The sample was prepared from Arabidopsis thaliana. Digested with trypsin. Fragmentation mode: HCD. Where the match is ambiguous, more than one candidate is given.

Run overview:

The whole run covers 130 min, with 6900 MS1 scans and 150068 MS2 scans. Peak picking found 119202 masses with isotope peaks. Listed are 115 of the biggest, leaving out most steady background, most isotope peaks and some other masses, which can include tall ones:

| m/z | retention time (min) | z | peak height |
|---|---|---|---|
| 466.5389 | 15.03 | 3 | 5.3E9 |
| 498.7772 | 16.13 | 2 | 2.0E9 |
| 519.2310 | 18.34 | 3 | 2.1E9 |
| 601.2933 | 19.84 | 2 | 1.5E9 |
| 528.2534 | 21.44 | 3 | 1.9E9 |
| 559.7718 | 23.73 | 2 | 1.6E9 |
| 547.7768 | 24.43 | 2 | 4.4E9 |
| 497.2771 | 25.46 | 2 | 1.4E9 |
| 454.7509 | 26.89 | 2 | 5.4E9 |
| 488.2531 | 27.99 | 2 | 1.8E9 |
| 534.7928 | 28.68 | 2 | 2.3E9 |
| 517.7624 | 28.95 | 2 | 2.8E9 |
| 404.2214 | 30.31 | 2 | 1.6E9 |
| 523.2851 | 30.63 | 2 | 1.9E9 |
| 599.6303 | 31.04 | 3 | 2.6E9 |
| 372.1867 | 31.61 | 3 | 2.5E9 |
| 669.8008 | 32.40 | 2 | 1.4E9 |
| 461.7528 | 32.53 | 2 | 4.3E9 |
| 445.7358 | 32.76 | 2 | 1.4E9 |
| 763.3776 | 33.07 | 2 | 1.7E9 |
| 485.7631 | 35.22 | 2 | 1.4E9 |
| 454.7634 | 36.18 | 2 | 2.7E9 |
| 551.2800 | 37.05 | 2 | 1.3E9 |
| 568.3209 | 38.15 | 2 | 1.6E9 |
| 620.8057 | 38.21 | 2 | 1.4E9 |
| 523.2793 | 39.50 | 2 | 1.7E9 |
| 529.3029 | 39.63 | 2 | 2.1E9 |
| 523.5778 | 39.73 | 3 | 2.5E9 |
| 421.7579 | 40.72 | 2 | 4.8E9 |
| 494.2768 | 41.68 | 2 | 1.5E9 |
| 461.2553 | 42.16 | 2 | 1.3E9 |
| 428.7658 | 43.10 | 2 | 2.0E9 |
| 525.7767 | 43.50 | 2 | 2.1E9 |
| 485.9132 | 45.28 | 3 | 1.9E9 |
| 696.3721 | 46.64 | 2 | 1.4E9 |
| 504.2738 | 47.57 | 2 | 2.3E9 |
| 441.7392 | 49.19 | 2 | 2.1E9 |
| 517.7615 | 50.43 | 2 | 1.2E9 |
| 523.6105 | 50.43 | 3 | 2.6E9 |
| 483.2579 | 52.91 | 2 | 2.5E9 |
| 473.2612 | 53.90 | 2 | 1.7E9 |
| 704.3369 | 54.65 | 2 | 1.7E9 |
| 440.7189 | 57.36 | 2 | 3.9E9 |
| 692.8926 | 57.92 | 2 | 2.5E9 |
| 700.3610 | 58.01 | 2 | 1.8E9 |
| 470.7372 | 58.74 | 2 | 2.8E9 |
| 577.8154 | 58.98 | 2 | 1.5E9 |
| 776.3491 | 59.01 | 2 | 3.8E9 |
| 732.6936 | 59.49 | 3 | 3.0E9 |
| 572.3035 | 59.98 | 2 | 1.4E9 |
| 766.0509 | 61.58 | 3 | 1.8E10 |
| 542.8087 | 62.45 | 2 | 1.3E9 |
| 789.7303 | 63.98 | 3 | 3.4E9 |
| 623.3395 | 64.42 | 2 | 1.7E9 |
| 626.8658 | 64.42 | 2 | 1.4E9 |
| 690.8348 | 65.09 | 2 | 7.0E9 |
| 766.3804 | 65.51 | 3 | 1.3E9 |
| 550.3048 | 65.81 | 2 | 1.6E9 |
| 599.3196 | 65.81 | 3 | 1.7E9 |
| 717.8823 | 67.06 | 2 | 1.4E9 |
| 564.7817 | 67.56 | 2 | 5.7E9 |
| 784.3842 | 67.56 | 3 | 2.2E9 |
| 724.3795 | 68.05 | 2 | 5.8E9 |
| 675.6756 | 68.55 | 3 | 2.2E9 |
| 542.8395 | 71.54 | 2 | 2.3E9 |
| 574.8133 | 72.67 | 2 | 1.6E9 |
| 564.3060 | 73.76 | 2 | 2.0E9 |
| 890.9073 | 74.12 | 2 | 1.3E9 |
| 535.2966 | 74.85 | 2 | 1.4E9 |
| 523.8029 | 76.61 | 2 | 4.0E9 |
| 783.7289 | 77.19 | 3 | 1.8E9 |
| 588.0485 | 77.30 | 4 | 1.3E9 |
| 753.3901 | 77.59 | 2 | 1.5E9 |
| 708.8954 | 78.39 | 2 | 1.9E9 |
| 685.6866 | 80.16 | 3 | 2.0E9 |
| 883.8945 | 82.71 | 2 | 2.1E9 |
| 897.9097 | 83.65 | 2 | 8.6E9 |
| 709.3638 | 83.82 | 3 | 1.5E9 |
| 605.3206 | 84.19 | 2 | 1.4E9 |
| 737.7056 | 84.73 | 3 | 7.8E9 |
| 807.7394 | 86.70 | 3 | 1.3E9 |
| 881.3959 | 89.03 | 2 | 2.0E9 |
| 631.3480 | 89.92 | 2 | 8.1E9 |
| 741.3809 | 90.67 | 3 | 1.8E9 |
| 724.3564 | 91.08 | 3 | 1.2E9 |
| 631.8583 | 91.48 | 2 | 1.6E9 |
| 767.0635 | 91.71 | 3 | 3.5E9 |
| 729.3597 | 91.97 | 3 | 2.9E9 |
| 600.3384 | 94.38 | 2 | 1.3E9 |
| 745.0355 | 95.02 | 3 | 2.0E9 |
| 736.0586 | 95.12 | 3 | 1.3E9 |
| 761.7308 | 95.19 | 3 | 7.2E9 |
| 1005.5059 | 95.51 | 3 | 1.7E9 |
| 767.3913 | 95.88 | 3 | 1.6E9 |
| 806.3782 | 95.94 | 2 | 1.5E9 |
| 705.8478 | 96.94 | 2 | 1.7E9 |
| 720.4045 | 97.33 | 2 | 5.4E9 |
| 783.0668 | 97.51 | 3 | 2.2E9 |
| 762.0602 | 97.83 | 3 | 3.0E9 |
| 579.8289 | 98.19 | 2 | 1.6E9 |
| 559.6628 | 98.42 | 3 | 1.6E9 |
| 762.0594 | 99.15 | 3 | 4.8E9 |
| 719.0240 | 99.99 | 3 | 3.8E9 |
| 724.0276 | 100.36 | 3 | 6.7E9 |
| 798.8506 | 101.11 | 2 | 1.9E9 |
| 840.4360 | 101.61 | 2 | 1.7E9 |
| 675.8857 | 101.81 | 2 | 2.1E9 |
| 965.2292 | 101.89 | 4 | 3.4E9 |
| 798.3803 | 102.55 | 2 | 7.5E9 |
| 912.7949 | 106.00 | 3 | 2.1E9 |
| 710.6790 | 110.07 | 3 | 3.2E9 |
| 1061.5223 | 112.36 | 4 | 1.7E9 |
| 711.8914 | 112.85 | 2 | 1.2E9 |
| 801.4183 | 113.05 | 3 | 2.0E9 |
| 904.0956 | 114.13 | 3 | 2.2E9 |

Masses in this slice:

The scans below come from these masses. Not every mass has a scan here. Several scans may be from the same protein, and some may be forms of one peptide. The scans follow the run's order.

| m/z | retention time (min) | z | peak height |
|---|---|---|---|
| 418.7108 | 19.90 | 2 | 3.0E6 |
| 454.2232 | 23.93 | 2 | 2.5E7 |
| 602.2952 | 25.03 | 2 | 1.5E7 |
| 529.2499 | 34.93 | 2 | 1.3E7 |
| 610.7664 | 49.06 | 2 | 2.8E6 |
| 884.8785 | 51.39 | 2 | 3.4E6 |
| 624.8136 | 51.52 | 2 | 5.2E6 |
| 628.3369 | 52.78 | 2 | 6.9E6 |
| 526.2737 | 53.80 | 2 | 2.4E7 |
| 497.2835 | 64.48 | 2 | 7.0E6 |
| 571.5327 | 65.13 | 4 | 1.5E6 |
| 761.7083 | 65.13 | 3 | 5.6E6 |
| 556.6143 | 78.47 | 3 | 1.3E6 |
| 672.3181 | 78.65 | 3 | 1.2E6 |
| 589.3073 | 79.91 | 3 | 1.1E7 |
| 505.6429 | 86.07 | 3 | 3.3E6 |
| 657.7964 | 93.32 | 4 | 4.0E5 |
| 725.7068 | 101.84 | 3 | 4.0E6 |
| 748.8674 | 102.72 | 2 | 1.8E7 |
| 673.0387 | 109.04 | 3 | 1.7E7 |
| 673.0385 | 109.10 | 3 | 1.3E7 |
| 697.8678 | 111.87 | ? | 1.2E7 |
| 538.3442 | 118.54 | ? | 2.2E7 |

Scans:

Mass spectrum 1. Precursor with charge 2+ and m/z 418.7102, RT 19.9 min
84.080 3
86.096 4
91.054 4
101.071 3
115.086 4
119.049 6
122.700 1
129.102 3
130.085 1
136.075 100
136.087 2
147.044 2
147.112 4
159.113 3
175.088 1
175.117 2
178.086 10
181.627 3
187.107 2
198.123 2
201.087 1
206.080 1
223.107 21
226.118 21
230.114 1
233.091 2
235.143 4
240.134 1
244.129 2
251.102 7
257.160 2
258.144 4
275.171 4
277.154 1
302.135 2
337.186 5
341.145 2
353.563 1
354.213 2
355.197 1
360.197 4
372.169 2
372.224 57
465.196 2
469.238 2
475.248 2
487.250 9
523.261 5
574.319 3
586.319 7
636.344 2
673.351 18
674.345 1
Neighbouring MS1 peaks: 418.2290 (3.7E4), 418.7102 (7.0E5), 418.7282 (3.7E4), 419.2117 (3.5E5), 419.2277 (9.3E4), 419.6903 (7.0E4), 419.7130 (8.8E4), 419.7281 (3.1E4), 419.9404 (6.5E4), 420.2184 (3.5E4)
Fragment assignments: 136.075 = Imm-Y, 372.224 = y3, 226.118 = internal-PQ, 223.107 = a2, 673.351 = y6, 487.250 = y4, 251.102 = b2, 586.319 = y5, 147.112 = y1, 258.144 = y2-NH3, 275.171 = y2, 129.102 = y1-H2O, 159.113 = internal-SV-CO, 84.080 = Imm-K-NH3, 101.071 = Imm-Q, 233.091 = b2-H2O, 354.213 = y3-H2O, 198.123 = internal-PQ-CO, 302.135 = internal-SVD, 257.160 = y2-H2O, 187.107 = internal-SV, 469.238 = y4-H2O, 341.145 = internal-DPQ, 465.196 = b4, 244.129 = y4++, 355.197 = y3-NH3, 130.085 = y1-NH3
Best match: YSVDPQK
Conf.: very high, 99%
Protein: Transmembrane protein (DL4130C, F4JLQ2)

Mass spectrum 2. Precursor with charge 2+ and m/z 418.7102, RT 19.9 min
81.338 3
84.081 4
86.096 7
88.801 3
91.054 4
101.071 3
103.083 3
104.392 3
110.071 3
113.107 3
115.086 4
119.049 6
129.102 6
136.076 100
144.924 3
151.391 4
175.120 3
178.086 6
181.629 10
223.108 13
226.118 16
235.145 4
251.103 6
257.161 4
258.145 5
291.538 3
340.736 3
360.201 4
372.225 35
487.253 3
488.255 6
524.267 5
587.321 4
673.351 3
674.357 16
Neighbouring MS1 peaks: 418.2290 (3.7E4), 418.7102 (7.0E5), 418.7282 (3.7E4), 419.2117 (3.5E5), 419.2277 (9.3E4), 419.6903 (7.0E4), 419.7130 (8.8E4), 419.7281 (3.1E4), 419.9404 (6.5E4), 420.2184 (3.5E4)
Same precursor as scan 1 and at about the same time. Shared peaks include that scan's b2, y3, y4 and y6.
Fragment assignments: 136.076 = Imm-Y, 372.225 = y3, 226.118 = internal-PQ, 223.108 = a2, 129.102 = y1-H2O, 251.103 = b2, 258.145 = y2-NH3, 84.081 = Imm-K-NH3, 257.161 = y2-H2O, 673.351 = y6, 101.071 = Imm-Q, 487.253 = y4
Best match: YSVDPQK
Conf.: high, 90%
Protein: Transmembrane protein (DL4130C, F4JLQ2)

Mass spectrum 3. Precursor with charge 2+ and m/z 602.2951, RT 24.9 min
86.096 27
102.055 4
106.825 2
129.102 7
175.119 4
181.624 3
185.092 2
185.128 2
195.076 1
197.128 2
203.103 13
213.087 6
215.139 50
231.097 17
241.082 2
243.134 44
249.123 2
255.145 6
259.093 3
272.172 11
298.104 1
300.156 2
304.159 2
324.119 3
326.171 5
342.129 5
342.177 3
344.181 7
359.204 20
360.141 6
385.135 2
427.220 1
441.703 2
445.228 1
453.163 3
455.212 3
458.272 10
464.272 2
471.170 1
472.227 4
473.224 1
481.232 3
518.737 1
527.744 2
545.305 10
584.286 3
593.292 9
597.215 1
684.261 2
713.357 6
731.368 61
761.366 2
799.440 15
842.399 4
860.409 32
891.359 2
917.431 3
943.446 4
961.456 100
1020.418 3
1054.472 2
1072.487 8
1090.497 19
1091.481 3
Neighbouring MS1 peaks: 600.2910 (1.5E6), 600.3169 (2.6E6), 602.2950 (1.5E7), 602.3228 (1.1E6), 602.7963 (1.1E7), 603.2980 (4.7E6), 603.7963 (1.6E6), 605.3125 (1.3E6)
Fragment assignments: 961.456 = y9, 731.368 = y7, 215.139 = a2, 243.134 = b2, 860.409 = y8, 86.096 = Imm-L/I, 359.204 = y3, 1090.497 = y10, 231.097 = internal-ET, 203.103 = internal-ET-CO, 272.172 = y2, 458.272 = y4, 545.305 = y5, 593.292 = prec-H2O++, 1072.487 = y10-H2O, 344.181 = b3, 360.141 = internal-ETE, 713.357 = y7-H2O, 255.145 = y2-NH3, 213.087 = internal-ET-H2O, 326.171 = b3-H2O, 342.129 = internal-ETE-H2O, 175.119 = y1, 102.055 = Imm-E, 943.446 = y9-H2O, 842.399 = y8-H2O, 472.227 = y9-H2O++, 342.177 = y3-NH3, 455.212 = b4-H2O, 259.093 = internal-EE, 481.232 = y9++, 185.092 = internal-SP, 241.082 = internal-EE-H2O, 473.224 = b4, 445.228 = a4
Best match: IETEEGSVSPR
Conf.: very high, 99%
Protein: Transmembrane protein (DL4130C, F4JLQ2)

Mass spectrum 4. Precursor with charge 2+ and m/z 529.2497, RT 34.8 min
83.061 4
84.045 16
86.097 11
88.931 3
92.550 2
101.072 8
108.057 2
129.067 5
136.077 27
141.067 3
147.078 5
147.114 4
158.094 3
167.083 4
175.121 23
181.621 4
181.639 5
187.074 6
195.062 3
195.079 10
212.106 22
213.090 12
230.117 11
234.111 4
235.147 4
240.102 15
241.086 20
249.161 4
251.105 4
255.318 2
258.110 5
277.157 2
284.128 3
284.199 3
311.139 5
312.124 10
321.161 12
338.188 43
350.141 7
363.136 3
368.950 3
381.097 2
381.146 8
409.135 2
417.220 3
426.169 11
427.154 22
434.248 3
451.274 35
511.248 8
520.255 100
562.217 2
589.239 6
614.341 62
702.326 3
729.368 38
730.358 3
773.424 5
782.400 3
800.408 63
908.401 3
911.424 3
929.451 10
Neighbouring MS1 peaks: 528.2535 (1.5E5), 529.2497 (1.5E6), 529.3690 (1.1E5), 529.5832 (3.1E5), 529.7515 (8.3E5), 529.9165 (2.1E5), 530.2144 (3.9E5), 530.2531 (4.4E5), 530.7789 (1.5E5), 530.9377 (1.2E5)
Fragment assignments: 520.255 = prec-H2O++, 800.408 = y6, 614.341 = y4, 338.188 = y2, 729.368 = y5, 451.274 = y3, 136.077 = Imm-Y, 175.121 = y1, 427.154 = b4-NH3, 241.086 = b2-NH3, 84.045 = Imm-E-H2O, 240.102 = b2-H2O, 321.161 = y2-NH3, 426.169 = b4-H2O, 230.117 = a2, 86.097 = Imm-L/I, 312.124 = b3-NH3, 929.451 = y7, 101.072 = a1, 350.141 = internal-ADY, 187.074 = internal-AD, 589.239 = b5-H2O, 258.110 = b2, 311.139 = b3-H2O, 782.400 = y6-H2O, 434.248 = y3-NH3, 702.326 = b6-H2O, 158.094 = y1-NH3, 277.157 = internal-YI
Best match: QEADYIYR
Conf.: very high, 99%
Protein: Transmembrane protein (DL4130C, F4JLQ2)

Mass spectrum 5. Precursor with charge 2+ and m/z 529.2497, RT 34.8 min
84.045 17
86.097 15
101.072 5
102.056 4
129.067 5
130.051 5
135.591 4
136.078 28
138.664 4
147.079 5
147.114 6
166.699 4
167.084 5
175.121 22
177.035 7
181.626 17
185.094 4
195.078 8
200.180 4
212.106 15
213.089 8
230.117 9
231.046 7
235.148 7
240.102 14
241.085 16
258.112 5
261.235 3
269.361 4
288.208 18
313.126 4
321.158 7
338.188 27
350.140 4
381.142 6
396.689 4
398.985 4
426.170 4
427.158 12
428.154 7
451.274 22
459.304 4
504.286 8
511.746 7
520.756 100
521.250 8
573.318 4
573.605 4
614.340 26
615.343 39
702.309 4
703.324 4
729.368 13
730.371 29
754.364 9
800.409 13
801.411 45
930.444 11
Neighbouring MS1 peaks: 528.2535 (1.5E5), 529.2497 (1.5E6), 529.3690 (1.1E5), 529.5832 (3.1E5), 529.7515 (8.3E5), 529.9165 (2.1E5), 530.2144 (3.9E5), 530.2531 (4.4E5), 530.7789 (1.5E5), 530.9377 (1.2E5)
Same precursor as scan 4 and at about the same time. Recurring here: scan 4's b2, y1, y2, y3, y4, y5 and y6.
Fragment assignments: 136.078 = Imm-Y, 338.188 = y2, 614.340 = y4, 451.274 = y3, 175.121 = y1, 84.045 = Imm-E-H2O, 241.085 = b2-NH3, 86.097 = Imm-L/I, 240.102 = b2-H2O, 729.368 = y5, 800.409 = y6, 427.158 = b4-NH3, 230.117 = a2, 321.158 = y2-NH3, 258.112 = b2, 101.072 = a1, 350.140 = internal-ADY, 102.056 = Imm-E, 426.170 = b4-H2O
Best match: QEADYIYR
Conf.: very high, 99%
Protein: Transmembrane protein (DL4130C, F4JLQ2)

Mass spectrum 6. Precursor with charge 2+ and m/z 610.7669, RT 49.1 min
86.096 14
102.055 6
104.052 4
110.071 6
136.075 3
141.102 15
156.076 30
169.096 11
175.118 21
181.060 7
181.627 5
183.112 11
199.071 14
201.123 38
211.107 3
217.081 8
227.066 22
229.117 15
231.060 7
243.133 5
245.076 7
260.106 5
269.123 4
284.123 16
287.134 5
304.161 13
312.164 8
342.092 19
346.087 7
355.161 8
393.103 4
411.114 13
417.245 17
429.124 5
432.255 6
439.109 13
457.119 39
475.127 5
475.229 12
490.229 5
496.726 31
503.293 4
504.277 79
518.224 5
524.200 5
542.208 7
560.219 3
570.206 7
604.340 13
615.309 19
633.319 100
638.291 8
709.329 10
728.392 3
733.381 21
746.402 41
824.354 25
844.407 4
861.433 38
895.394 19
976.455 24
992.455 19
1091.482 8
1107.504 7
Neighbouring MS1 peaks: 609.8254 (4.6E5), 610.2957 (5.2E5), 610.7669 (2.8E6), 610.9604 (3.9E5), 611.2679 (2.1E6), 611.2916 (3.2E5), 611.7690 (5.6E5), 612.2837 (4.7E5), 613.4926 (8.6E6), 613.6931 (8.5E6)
Fragment assignments: 633.319 = y5, 504.277 = y4, 746.402 = y6, 457.119 = b4-H2O, 861.433 = y7, 201.123 = internal-SL, 976.455 = y8, 227.066 = b2-H2O, 175.118 = y1, 342.092 = b3-H2O, 615.309 = y5-H2O, 417.245 = y3, 229.117 = internal-DL, 86.096 = Imm-L/I, 304.161 = y2, 183.112 = internal-SL-H2O, 217.081 = a2, 1091.482 = y9, 231.060 = internal-DD, 570.206 = b5-H2O, 346.087 = internal-DDD, 245.076 = b2, 102.055 = a1, 475.127 = b4, 287.134 = y2-NH3, 243.133 = internal-LE, 844.407 = y7-NH3, 728.392 = y6-H2O
Best match: EDDDLESLER
Conf.: very high, 99%
Protein: Transmembrane 9 superfamily member 1 (TMN1, Q940G0)

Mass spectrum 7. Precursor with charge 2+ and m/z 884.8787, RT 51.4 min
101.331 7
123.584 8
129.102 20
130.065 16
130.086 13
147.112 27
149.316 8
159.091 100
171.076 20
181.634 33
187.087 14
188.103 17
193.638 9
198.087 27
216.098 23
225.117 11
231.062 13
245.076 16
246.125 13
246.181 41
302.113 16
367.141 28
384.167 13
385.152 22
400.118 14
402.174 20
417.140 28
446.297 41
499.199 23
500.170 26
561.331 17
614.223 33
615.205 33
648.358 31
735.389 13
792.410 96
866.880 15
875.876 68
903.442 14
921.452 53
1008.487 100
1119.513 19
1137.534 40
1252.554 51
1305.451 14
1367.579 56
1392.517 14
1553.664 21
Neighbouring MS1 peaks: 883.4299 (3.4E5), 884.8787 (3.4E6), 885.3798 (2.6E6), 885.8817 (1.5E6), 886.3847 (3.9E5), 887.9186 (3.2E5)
Fragment assignments: 1008.487 = y10, 159.091 = Imm-W, 792.410 = y8, 875.876 = prec-H2O++, 1367.579 = y13, 921.452 = y9, 1252.554 = y12, 446.297 = y4, 246.181 = y2, 1137.534 = y11, 614.223 = b5-H2O, 615.205 = b5-NH3, 648.358 = y6, 417.140 = internal-WDD, 147.112 = y1, 198.087 = b2-H2O, 216.098 = b2, 499.199 = b4-H2O, 385.152 = b3-NH3, 1553.664 = y14, 129.102 = y1-H2O, 402.174 = b3, 1119.513 = y11-H2O, 561.331 = y5, 188.103 = a2, 302.113 = internal-WD, 245.076 = internal-DE, 903.442 = y9-H2O, 1305.451 = b12-H2O, 735.389 = y7, 384.167 = b3-H2O, 130.086 = y1-NH3, 231.062 = internal-DD
Best match: QSWDDESEGSSDSIVK
Conf.: very high, 99%
Protein: Transmembrane protein (DL4130C, F4JLQ2)

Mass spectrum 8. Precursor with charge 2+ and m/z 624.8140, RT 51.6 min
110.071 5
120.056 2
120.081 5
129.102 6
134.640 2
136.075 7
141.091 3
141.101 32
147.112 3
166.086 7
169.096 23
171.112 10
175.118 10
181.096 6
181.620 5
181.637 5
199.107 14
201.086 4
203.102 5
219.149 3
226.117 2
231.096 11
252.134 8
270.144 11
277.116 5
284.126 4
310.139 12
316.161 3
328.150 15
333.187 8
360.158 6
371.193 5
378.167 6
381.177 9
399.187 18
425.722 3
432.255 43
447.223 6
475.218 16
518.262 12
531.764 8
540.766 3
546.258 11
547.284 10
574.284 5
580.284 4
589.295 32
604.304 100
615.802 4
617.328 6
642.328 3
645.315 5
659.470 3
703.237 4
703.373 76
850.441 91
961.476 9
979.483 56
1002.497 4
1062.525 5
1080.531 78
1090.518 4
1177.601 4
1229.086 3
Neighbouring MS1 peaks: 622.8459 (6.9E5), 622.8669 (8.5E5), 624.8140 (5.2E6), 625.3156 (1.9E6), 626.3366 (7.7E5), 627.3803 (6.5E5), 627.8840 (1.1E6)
Fragment assignments: 604.304 = y6, 850.441 = y8, 1080.531 = y10, 703.373 = y7, 979.483 = y9, 432.255 = y4, 589.295 = y11++, 141.101 = a2, 169.096 = b2, 399.187 = b4, 475.218 = internal-PTEF, 328.150 = internal-PTE, 199.107 = internal-PT, 310.139 = internal-PTE-H2O, 518.262 = a5, 231.096 = internal-TE, 546.258 = b5, 270.144 = b3, 547.284 = y5, 171.112 = internal-PT-CO, 175.118 = y1, 381.177 = b4-H2O, 961.476 = y9-H2O, 333.187 = y3, 252.134 = b3-H2O, 531.764 = y10-H2O++, 181.096 = internal-PT-H2O, 378.167 = internal-TEF, 574.284 = internal-PTEFV, 120.081 = Imm-F, 371.193 = a4, 1062.525 = y10-H2O, 203.102 = internal-TE-CO, 277.116 = internal-EF, 580.284 = y11-H2O++, 425.722 = y8++, 316.161 = y3-NH3, 540.766 = y10++
Best match: APTEFVGDVSAR
Conf.: very high, 99%
Protein: ABC transporter G family member 11 (ABCG11, Q8RXN0)

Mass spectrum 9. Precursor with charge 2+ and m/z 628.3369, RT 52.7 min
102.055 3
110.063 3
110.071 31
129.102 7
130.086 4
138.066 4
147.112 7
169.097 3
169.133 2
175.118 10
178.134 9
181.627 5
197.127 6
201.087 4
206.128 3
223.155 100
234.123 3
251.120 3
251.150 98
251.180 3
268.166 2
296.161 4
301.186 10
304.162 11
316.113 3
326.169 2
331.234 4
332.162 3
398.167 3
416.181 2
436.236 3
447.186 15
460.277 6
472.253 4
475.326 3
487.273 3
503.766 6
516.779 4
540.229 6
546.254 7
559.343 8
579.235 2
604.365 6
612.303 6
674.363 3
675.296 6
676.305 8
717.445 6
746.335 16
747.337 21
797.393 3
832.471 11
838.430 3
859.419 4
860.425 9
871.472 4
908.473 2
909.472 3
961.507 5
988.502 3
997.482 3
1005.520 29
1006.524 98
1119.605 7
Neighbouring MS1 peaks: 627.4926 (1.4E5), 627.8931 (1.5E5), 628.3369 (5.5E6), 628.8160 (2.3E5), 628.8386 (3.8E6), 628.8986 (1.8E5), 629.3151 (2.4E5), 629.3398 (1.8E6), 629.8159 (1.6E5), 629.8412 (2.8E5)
Fragment assignments: 223.155 = a2, 251.150 = b2, 110.071 = Imm-H, 1005.520 = y9, 447.186 = internal-PAYD, 559.343 = y5, 147.112 = y1, 129.102 = y1-H2O, 546.254 = internal-PAYDV, 675.296 = internal-PAYDVE, 460.277 = y4, 130.086 = y1-NH3, 201.087 = internal-EA, 331.234 = y3, 102.055 = Imm-E, 332.162 = internal-PAY, 169.097 = internal-PA, 988.502 = y9-NH3, 674.363 = y6, 908.473 = y8
Best match: HLPAYDVEAIK
Conf.: very high, 99%
Protein: Transmembrane protein (DL4130C, F4JLQ2)

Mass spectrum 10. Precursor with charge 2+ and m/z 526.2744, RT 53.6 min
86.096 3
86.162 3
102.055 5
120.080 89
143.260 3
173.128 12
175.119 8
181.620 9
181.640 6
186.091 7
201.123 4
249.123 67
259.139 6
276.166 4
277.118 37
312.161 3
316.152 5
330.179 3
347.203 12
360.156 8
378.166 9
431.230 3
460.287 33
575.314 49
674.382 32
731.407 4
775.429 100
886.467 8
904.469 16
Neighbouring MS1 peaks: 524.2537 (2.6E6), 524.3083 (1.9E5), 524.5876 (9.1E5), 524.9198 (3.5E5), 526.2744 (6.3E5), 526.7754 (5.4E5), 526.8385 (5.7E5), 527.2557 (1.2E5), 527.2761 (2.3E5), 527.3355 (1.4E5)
Fragment assignments: 775.429 = y7, 120.080 = Imm-F, 249.123 = a2, 575.314 = y5, 277.118 = b2, 460.287 = y4, 674.382 = y6, 904.469 = y8, 347.203 = y3, 173.128 = internal-TV-CO, 378.166 = b3, 360.156 = b3-H2O, 886.467 = y8-H2O, 175.119 = y1, 259.139 = y2-NH3, 316.152 = internal-TVD, 102.055 = Imm-E, 276.166 = y2, 201.123 = internal-TV, 86.096 = Imm-L/I, 330.179 = y3-NH3
Best match: FETVDLATR
Conf.: very high, 99%
Protein: Transmembrane protein (DL4130C, F4JLQ2)

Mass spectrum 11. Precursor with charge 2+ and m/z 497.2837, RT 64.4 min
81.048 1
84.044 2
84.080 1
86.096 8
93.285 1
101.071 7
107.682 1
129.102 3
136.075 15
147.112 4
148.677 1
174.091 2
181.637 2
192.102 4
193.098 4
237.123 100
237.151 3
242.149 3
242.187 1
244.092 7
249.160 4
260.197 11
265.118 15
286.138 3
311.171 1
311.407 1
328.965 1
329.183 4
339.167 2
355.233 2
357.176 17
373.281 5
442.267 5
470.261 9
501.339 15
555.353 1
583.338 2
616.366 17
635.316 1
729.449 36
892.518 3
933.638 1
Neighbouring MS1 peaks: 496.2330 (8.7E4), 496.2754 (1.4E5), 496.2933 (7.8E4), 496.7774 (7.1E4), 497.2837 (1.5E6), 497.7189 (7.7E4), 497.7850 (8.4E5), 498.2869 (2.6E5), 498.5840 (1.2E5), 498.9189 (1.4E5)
Fragment assignments: 237.123 = a2, 729.449 = y7, 616.366 = y6, 357.176 = internal-LDGA, 265.118 = b2, 136.075 = Imm-Y, 501.339 = y5, 260.197 = y2, 86.096 = Imm-L/I, 244.092 = internal-DGA, 373.281 = y3, 147.112 = y1, 242.149 = internal-GAI, 129.102 = y1-H2O, 892.518 = y8, 286.138 = internal-LDG, 355.233 = internal-GAIL, 242.187 = y2-H2O, 84.080 = Imm-K-NH3
Best match: TYLDGAILK
Conf.: very high, 99%
Protein: Transmembrane protein (DL4130C, F4JLQ2)

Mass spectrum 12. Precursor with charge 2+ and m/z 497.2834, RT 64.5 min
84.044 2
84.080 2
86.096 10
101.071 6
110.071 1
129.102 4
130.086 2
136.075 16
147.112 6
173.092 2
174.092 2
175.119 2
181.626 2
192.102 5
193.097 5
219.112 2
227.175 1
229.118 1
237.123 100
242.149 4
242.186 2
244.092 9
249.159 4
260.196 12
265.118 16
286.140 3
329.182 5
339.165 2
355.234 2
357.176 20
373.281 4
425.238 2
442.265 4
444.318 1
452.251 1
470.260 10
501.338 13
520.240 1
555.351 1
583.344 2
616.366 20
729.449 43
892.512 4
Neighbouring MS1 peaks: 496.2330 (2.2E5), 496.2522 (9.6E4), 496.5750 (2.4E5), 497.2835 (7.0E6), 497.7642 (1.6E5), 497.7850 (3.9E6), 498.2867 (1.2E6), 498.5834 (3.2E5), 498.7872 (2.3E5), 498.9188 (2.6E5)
The same precursor as scan 11 and at about the same time. Shared peaks include scan 11's b2, y1, y2, y3, y5, y6, y7 and y8.
Fragment assignments: 237.123 = a2, 729.449 = y7, 357.176 = internal-LDGA, 616.366 = y6, 136.075 = Imm-Y, 265.118 = b2, 501.338 = y5, 260.196 = y2, 86.096 = Imm-L/I, 244.092 = internal-DGA, 147.112 = y1, 373.281 = y3, 242.149 = internal-GAI, 129.102 = y1-H2O, 892.512 = y8, 286.140 = internal-LDG, 130.086 = y1-NH3, 242.186 = y2-H2O, 84.080 = Imm-K-NH3, 355.234 = internal-GAIL, 444.318 = y4, 229.118 = internal-LD, 227.175 = internal-IL
Best match: TYLDGAILK
Conf.: very high, 99%
Protein: Transmembrane protein (DL4130C, F4JLQ2)

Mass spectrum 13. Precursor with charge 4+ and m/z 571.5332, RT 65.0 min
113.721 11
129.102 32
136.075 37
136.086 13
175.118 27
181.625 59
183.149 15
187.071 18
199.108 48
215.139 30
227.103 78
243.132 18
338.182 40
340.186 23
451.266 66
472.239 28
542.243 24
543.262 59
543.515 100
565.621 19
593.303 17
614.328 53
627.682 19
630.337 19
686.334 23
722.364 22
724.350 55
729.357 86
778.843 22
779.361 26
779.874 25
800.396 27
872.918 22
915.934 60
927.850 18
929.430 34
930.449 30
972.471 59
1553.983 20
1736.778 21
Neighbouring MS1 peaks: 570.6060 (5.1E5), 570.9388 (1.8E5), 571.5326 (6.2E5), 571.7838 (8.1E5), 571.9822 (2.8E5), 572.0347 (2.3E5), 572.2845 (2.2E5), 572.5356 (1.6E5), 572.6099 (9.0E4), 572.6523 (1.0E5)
Relative to scan 4, this peptide measures about 1225.62 Da heavier. Recurring here: scan 4's y1, y2, y3, y4, y5 and y6.
Fragment assignments: 543.515 = y18++++ isotope, 729.357 = y5, 451.266 = y3, 915.934 = y15++, 543.262 = y18++++, 972.471 = y16++, 614.328 = y4, 338.182 = y2, 136.075 = Imm-Y, 929.430 = y7, 175.118 = y1, 800.396 = y6, 542.243 = internal-PELSD, 340.186 = b3, 593.303 = y9++, 183.149 = a2
Best match: LPELSDADKEKQEADYIYR
Conf.: very high, 99%
Protein: Transmembrane protein (DL4130C, F4JLQ2)

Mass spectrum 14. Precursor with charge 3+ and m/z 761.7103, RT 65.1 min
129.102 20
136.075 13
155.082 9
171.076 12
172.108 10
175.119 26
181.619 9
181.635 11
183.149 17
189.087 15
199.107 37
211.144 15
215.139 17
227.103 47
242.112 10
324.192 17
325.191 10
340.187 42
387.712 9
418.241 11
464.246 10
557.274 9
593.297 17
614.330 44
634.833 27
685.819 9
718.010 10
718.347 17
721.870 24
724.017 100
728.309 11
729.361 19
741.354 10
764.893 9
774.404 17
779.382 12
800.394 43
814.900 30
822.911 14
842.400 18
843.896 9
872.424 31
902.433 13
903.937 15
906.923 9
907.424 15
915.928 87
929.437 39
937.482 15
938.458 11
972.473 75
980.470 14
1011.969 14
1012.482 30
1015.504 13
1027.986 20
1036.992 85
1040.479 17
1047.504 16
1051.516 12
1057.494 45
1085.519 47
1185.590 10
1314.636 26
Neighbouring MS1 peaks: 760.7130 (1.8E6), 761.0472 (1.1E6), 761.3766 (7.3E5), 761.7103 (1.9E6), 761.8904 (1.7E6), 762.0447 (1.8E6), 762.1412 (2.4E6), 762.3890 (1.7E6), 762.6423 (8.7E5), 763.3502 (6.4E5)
Same neutral mass as scan 13, at another charge and at about the same time. Recurring here: scan 13's y1, y4, y5, y6, y7, y9++, y15++ and y16++.
Fragment assignments: 724.017 = y18+++, 915.928 = y15++, 1036.992 = y17++, 972.473 = y16++, 227.103 = internal-PE, 1085.519 = y18++, 1057.494 = y8, 614.330 = y4, 800.394 = y6, 340.187 = b3, 929.437 = y7, 199.107 = internal-PE-CO, 814.900 = y13++, 175.119 = y1, 1314.636 = y10, 721.870 = y11++, 1027.986 = y17-H2O++, 729.361 = y5, 183.149 = a2, 593.297 = y9++, 211.144 = b2, 907.424 = y15-NH3++, 136.075 = Imm-Y, 779.382 = y12++, 1185.590 = y9, 906.923 = y15-H2O++
Best match: LPELSDADKEKQEADYIYR
Conf.: very high, 99%
Protein: Transmembrane protein (DL4130C, F4JLQ2)

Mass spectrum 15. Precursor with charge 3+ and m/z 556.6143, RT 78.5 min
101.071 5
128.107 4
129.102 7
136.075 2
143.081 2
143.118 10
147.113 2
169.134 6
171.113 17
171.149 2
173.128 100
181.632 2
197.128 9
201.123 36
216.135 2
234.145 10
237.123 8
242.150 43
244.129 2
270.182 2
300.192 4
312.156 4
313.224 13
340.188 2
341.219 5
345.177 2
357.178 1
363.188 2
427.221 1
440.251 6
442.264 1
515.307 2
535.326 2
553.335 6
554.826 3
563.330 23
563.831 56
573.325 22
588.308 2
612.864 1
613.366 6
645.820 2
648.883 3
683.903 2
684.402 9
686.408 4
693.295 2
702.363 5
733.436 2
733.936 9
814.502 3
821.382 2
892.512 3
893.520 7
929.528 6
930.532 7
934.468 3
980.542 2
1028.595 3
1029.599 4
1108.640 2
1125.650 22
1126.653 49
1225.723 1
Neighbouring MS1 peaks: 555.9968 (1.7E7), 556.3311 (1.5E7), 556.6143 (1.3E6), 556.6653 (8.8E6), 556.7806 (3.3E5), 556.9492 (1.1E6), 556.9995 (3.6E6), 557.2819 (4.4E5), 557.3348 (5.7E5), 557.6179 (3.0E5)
Fragment assignments: 237.123 = a2, 702.363 = y12++, 934.468 = y7, 821.382 = y6, 645.820 = y11++, 588.308 = y10++, 136.075 = Imm-Y
Best match: TYLDGAILKEEMER
Conf.: high, 90%
Protein: Transmembrane protein (DL4130C, F4JLQ2)
Likely also present: TVVAAVPVDKLPLESK (3+), giving 147.113 = y1, 201.123 = b2, 234.145 = y2, 300.192 = b3, 363.188 = y3, 442.264 = b5, 573.325 = y5, 686.408 = y6, 814.502 = y7, 929.528 = y8, 1028.595 = y9, 1125.650 = y10

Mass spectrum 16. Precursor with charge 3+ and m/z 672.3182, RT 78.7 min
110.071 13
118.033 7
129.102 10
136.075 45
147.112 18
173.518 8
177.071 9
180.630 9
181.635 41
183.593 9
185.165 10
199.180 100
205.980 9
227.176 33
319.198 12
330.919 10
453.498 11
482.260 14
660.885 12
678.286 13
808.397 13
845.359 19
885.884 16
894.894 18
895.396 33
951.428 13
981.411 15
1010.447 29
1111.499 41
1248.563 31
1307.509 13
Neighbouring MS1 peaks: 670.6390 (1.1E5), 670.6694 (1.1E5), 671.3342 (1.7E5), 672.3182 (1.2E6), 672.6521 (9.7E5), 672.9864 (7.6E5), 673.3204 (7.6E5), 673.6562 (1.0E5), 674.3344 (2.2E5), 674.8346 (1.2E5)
Fragment assignments: 199.180 = a2, 136.075 = Imm-Y, 1111.499 = y9, 895.396 = y14++ isotope, 227.176 = b2, 1248.563 = y10, 1010.447 = y8, 845.359 = y13++, 894.894 = y14++, 147.112 = y1, 885.884 = y14-H2O++, 482.260 = y4, 110.071 = Imm-H, 951.428 = y15++, 808.397 = y6, 319.198 = y3, 129.102 = y1-H2O
Best match: LLVDYYHTSDYYYTAK
Conf.: very high, 99%
Protein: ABC transporter G family member 11 (ABCG11, Q8RXN0)

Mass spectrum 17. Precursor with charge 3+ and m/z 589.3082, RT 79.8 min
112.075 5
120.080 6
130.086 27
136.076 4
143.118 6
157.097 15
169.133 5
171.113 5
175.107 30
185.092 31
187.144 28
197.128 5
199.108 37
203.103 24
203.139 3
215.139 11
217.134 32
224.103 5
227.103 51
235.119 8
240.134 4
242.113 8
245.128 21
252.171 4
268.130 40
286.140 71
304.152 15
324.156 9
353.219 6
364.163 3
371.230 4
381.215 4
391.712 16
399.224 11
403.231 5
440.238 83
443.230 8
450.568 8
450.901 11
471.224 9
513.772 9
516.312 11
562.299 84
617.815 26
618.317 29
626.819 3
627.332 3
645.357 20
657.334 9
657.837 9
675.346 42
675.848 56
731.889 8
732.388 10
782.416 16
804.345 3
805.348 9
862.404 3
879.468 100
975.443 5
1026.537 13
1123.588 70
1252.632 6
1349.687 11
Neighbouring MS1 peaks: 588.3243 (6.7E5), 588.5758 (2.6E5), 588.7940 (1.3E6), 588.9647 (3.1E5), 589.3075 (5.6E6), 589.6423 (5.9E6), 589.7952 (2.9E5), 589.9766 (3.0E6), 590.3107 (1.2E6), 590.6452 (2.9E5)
Fragment assignments: 879.468 = y7, 562.299 = y9++, 440.238 = y7++, 286.140 = b3-H2O, 1123.588 = y9, 675.848 = y11++ isotope, 227.103 = internal-PE, 675.346 = y11++, 199.108 = internal-PE-CO, 217.134 = internal-PF-CO, 185.092 = b2-H2O, 175.107 = a2, 618.317 = y10-H2O++ isotope, 187.144 = internal-TL-CO, 617.815 = y10-H2O++, 203.103 = b2, 245.128 = internal-PF, 645.357 = y5, 391.712 = y6++, 782.416 = y6, 304.152 = b3, 1026.537 = y8, 399.224 = b4-H2O, 1349.687 = y11, 516.312 = y4, 215.139 = internal-TL, 732.388 = b13++ isotope, 471.224 = internal-PEPF, 513.772 = y8++, 324.156 = internal-PEP, 235.119 = internal-PH, 731.889 = b13++, 120.080 = Imm-F, 1252.632 = y10, 197.128 = internal-TL-H2O, 403.231 = y3, 364.163 = internal-PHE, 626.819 = y10++
Best match: TTTLPEPFPHELVER
Conf.: very high, 99%
Protein: Transmembrane protein (DL4130C, F4JLQ2)

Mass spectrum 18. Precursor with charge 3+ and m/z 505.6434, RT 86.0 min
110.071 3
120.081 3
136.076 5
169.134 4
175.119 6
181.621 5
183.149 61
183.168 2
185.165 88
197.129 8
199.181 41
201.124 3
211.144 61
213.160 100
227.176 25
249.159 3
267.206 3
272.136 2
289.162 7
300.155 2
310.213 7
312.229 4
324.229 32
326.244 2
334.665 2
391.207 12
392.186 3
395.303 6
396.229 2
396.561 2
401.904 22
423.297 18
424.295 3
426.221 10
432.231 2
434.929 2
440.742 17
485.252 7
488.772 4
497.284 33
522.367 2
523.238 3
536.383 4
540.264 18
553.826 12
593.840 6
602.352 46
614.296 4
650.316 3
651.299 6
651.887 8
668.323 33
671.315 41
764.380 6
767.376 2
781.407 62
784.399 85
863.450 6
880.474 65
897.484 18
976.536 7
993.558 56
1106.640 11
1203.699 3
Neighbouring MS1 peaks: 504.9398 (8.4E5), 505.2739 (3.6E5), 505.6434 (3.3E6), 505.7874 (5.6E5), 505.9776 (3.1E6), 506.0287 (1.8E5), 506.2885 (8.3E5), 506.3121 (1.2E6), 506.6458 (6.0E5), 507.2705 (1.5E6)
Fragment assignments: 213.160 = b2, 185.165 = a2, 880.474 = y7, 781.407 = y6, 211.144 = internal-PI, 183.149 = internal-PI-CO, 993.558 = y8, 602.352 = y10++, 199.181 = internal-II-CO, 668.323 = y5, 497.284 = y8++, 324.229 = internal-PII, 227.176 = internal-II, 401.904 = y10+++, 423.297 = internal-LVPI, 540.264 = y4, 440.742 = y7++, 553.826 = y9++, 391.207 = y6++, 1106.640 = y9, 426.221 = y3, 197.129 = internal-VP, 651.887 = y11++, 310.213 = internal-LVP, 976.536 = y8-NH3, 289.162 = y2, 764.380 = y6-NH3, 863.450 = y7-NH3, 593.840 = y10-NH3++, 175.119 = y1, 651.299 = y5-NH3, 312.229 = b3, 488.772 = y8-NH3++, 169.134 = internal-VP-CO, 536.383 = internal-PIIVL, 523.238 = y4-NH3, 1203.699 = y10, 110.071 = Imm-H, 326.244 = internal-IIV, 432.231 = y7-NH3++, 272.136 = y2-NH3, 334.665 = y5++, 522.367 = b5, 434.929 = y11+++
Best match: VLVPIIVLQNHNR
Conf.: very high, 99%
Protein: Transmembrane protein (DL4130C, F4JLQ2)

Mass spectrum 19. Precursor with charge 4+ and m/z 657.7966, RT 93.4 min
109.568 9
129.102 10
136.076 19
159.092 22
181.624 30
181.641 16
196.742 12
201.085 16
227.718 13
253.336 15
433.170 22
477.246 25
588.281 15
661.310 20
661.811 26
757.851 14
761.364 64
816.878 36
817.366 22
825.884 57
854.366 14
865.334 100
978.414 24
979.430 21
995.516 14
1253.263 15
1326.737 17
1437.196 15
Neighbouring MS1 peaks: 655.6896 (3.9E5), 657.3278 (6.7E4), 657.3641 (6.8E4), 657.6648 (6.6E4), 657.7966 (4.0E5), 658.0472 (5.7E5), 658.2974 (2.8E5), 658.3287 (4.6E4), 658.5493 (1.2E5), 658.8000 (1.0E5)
Fragment assignments: 865.334 = b7, 761.364 = y13++, 825.884 = y14++, 816.878 = y14-H2O++, 661.811 = y11++ isotope, 477.246 = y4, 978.414 = b8, 433.170 = b7++, 817.366 = y14-NH3++, 159.092 = Imm-W, 661.310 = y11++, 136.076 = Imm-Y, 588.281 = y5-H2O, 129.102 = y1-H2O
Best match: YAREDDDLESLERDVSEESGWK
Conf.: high, 90%
Protein: Transmembrane 9 superfamily member 1 (TMN1, Q940G0)

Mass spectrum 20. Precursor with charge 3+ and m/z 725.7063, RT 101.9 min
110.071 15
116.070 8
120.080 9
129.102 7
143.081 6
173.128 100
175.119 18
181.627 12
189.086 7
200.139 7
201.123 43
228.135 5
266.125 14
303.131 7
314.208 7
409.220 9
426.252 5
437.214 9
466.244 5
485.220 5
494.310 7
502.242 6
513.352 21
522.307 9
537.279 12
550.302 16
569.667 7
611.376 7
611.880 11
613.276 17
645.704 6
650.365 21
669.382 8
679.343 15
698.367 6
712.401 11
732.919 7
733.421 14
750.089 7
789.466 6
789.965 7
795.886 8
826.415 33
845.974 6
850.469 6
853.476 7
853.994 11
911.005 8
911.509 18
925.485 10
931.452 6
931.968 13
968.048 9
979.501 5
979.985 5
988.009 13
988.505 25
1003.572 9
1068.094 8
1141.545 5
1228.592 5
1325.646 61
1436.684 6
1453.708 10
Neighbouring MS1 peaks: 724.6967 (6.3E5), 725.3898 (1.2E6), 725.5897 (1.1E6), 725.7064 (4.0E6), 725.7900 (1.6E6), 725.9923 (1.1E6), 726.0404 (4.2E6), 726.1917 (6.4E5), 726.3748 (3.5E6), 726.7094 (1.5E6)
Fragment assignments: 173.128 = a2, 1325.646 = y11, 201.123 = b2, 826.415 = y6, 988.505 = y17++ isotope, 175.119 = y1, 550.302 = y4, 679.343 = y5, 110.071 = Imm-H, 266.125 = internal-HQ, 988.009 = y17++, 1453.708 = y12, 925.485 = y7, 409.220 = internal-ASIH, 437.214 = y3, 120.080 = Imm-F, 795.886 = y13++, 314.208 = b3, 1436.684 = y12-NH3, 931.452 = y16++, 850.469 = b8, 1141.545 = y9, 1228.592 = y10, 466.244 = internal-SIHQ, 979.501 = y17-NH3++
Best match: TVIASIHQPSSEVFELFDR
Conf.: very high, 99%
Protein: ABC transporter G family member 11 (ABCG11, Q8RXN0)

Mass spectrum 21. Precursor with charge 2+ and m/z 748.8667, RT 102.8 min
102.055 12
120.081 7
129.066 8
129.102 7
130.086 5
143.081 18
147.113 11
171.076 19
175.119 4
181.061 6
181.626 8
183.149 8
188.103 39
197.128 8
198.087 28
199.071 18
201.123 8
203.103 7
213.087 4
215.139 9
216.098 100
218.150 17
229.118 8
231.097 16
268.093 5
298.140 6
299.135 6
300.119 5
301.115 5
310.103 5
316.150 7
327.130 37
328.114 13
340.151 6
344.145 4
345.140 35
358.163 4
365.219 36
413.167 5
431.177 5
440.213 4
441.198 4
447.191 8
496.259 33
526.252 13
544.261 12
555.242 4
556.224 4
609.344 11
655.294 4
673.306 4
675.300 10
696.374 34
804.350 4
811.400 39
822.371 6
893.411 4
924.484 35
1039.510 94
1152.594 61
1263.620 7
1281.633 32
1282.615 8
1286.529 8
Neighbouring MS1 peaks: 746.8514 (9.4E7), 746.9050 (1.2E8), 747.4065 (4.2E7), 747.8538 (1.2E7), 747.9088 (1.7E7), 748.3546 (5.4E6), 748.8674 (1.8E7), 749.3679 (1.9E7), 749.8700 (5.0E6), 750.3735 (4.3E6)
Fragment assignments: 216.098 = b2, 1039.510 = y9, 1152.594 = y10, 188.103 = a2, 811.400 = y7, 327.130 = b3-H2O, 365.219 = y3, 924.484 = y8, 345.140 = b3, 696.374 = y6, 496.259 = y4, 1281.633 = y11, 198.087 = b2-H2O, 199.071 = b2-NH3, 218.150 = y2, 231.097 = internal-TE, 328.114 = b3-NH3, 102.055 = Imm-E, 609.344 = y5, 147.113 = y1, 201.123 = y2-NH3, 229.118 = internal-ID, 447.191 = internal-DSLM, 316.150 = internal-LDS, 120.081 = Imm-F, 203.103 = internal-TE-CO, 1263.620 = y11-H2O, 129.102 = y1-H2O, 298.140 = internal-LDS-H2O, 340.151 = internal-EID-H2O, 130.086 = y1-NH3, 431.177 = internal-DLDS, 556.224 = b5-NH3, 344.145 = internal-DLD, 213.087 = internal-TE-H2O, 555.242 = b5-H2O, 440.213 = b4-H2O, 358.163 = internal-EID, 441.198 = b4-NH3
Best match: NTEIDLDSLMFAK
Conf.: very high, 99%
Protein: Transmembrane protein (DL4130C, F4JLQ2)

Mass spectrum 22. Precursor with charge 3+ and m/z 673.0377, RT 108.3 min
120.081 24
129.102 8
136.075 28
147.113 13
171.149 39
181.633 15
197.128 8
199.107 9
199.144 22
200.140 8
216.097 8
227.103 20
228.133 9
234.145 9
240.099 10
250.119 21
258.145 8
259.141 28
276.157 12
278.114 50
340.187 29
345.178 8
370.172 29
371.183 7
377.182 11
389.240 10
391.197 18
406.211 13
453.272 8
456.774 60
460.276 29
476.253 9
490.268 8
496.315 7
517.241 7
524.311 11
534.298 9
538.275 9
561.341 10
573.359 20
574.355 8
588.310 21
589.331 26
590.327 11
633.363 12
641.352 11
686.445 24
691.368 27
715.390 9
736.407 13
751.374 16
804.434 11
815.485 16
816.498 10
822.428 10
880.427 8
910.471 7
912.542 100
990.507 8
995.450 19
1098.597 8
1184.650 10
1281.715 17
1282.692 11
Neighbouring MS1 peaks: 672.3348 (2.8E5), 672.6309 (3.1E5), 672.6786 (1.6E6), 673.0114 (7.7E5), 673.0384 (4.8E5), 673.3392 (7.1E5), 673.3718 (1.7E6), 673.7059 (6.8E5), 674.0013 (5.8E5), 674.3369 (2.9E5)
Fragment assignments: 912.542 = y8, 456.774 = y8++, 278.114 = internal-YN, 171.149 = a2, 370.172 = internal-PSGQ, 460.276 = y4, 340.187 = internal-PEL, 136.075 = Imm-Y, 589.331 = b5, 686.445 = y6, 120.081 = Imm-F, 199.144 = b2, 250.119 = internal-YN-CO, 573.359 = y5, 227.103 = internal-PE, 391.197 = internal-YNI, 1281.715 = y12, 815.485 = y7, 147.113 = y1, 736.407 = b6, 276.157 = y2, 377.182 = internal-VYN, 524.311 = internal-PELIA, 641.352 = y12++, 561.341 = a5, 1184.650 = y11, 389.240 = y3, 228.133 = internal-NI, 199.107 = internal-PE-CO, 476.253 = b4, 200.140 = internal-NI-CO, 490.268 = internal-VYNI, 258.145 = y2-H2O, 453.272 = internal-PELI, 129.102 = y1-H2O
Best match: VVYNIFPSGQPELIALEK
Conf.: very high, 99%
Protein: Transmembrane protein (DL4130C, F4JLQ2)

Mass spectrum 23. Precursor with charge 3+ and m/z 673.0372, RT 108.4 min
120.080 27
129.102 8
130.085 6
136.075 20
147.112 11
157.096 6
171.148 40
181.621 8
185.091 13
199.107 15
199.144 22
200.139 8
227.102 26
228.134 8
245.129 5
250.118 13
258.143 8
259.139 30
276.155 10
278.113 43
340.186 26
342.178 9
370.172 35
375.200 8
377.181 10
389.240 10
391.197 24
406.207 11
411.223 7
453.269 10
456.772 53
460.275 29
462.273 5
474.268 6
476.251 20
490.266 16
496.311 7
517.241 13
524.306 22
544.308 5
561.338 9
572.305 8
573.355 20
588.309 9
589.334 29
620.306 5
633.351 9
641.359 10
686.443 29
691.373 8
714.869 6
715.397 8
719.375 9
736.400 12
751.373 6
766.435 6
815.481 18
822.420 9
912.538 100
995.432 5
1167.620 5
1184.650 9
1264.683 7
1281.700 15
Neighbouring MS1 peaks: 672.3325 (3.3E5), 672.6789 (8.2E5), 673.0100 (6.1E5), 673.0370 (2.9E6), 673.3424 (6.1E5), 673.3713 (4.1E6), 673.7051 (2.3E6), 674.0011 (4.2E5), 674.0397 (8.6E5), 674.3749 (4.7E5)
The same precursor as scan 22 and at about the same time. The peaks in common include that scan's y5, y6, y7, y8, y8++, y11, y12 and y12++.
Fragment assignments: 912.538 = y8, 456.772 = y8++, 278.113 = internal-YN, 171.148 = a2, 370.172 = internal-PSGQ, 460.275 = y4, 589.334 = b5, 686.443 = y6, 120.080 = Imm-F, 227.102 = internal-PE, 340.186 = internal-PEL, 391.197 = internal-YNI, 524.306 = internal-PELIA, 199.144 = b2, 476.251 = b4, 573.355 = y5, 136.075 = Imm-Y, 815.481 = y7, 490.266 = internal-VYNI, 199.107 = internal-PE-CO, 1281.700 = y12, 250.118 = internal-YN-CO, 185.091 = internal-PS, 736.400 = b6, 147.112 = y1, 389.240 = y3, 641.359 = y12++, 377.181 = internal-VYN, 453.269 = internal-PELI, 276.155 = y2, 1184.650 = y11, 561.338 = a5, 719.375 = b6-NH3, 572.305 = b5-NH3, 258.143 = y2-H2O, 200.139 = internal-NI-CO, 375.200 = internal-NIF, 129.102 = y1-H2O, 228.134 = internal-NI, 1264.683 = y12-NH3, 130.085 = y1-NH3, 157.096 = internal-PS-CO, 245.129 = internal-FP, 1167.620 = y11-NH3
Best match: VVYNIFPSGQPELIALEK
Conf.: very high, 99%
Protein: Transmembrane protein (DL4130C, F4JLQ2)

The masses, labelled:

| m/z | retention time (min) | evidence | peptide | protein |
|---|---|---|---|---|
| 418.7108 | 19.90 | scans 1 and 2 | YSVDPQK | Transmembrane protein (F4JLQ2) |
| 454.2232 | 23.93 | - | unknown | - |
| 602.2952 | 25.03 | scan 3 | IETEEGSVSPR | Transmembrane protein (F4JLQ2) |
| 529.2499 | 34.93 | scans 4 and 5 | QEADYIYR | Transmembrane protein (F4JLQ2) |
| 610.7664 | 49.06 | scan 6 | EDDDLESLER | TMN1 |
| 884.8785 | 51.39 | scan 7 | QSWDDESEGSSDSIVK | Transmembrane protein (F4JLQ2) |
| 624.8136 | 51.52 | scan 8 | APTEFVGDVSAR | ABCG11 |
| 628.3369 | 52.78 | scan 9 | HLPAYDVEAIK | Transmembrane protein (F4JLQ2) |
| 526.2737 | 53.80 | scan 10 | FETVDLATR | Transmembrane protein (F4JLQ2) |
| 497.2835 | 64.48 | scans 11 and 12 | TYLDGAILK | Transmembrane protein (F4JLQ2) |
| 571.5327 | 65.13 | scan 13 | LPELSDADKEKQEADYIYR | Transmembrane protein (F4JLQ2) |
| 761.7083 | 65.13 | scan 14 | LPELSDADKEKQEADYIYR | Transmembrane protein (F4JLQ2) |
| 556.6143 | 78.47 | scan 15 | TYLDGAILKEEMER | Transmembrane protein (F4JLQ2) |
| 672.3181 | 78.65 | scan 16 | LLVDYYHTSDYYYTAK | ABCG11 |
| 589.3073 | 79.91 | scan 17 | TTTLPEPFPHELVER | Transmembrane protein (F4JLQ2) |
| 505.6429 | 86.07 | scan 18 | VLVPIIVLQNHNR | Transmembrane protein (F4JLQ2) |
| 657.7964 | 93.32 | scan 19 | YAREDDDLESLERDVSEESGWK | TMN1 |
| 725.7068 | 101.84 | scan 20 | TVIASIHQPSSEVFELFDR | ABCG11 |
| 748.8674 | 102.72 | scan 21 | NTEIDLDSLMFAK | Transmembrane protein (F4JLQ2) |
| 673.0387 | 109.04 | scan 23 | VVYNIFPSGQPELIALEK | Transmembrane protein (F4JLQ2) |
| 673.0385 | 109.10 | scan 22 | VVYNIFPSGQPELIALEK | Transmembrane protein (F4JLQ2) |
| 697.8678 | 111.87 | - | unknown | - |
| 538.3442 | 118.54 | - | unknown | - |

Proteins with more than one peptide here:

- Scans 1, 2, 3, 4, 5, 7, 9, 10, 11, 12, 13, 14, 15, 17, 18, 21, 22 and 23: 13 peptides of Transmembrane protein (DL4130C, F4JLQ2). These scans cover residues 96-102, 131-148, 168-178, 225-256, 289-299, 347-368, 442-455, 480-495 and 706-720 of its 820 residues.
- Scans 6 and 19: 2 peptides of Transmembrane 9 superfamily member 1 (TMN1, Q940G0). These scans cover residues 254-275 of its 589 residues.
- Scans 8, 16 and 20: 3 peptides of ABC transporter G family member 11 (ABCG11, Q8RXN0). These scans cover residues 38-49, 244-262 and 342-357 of its 703 residues.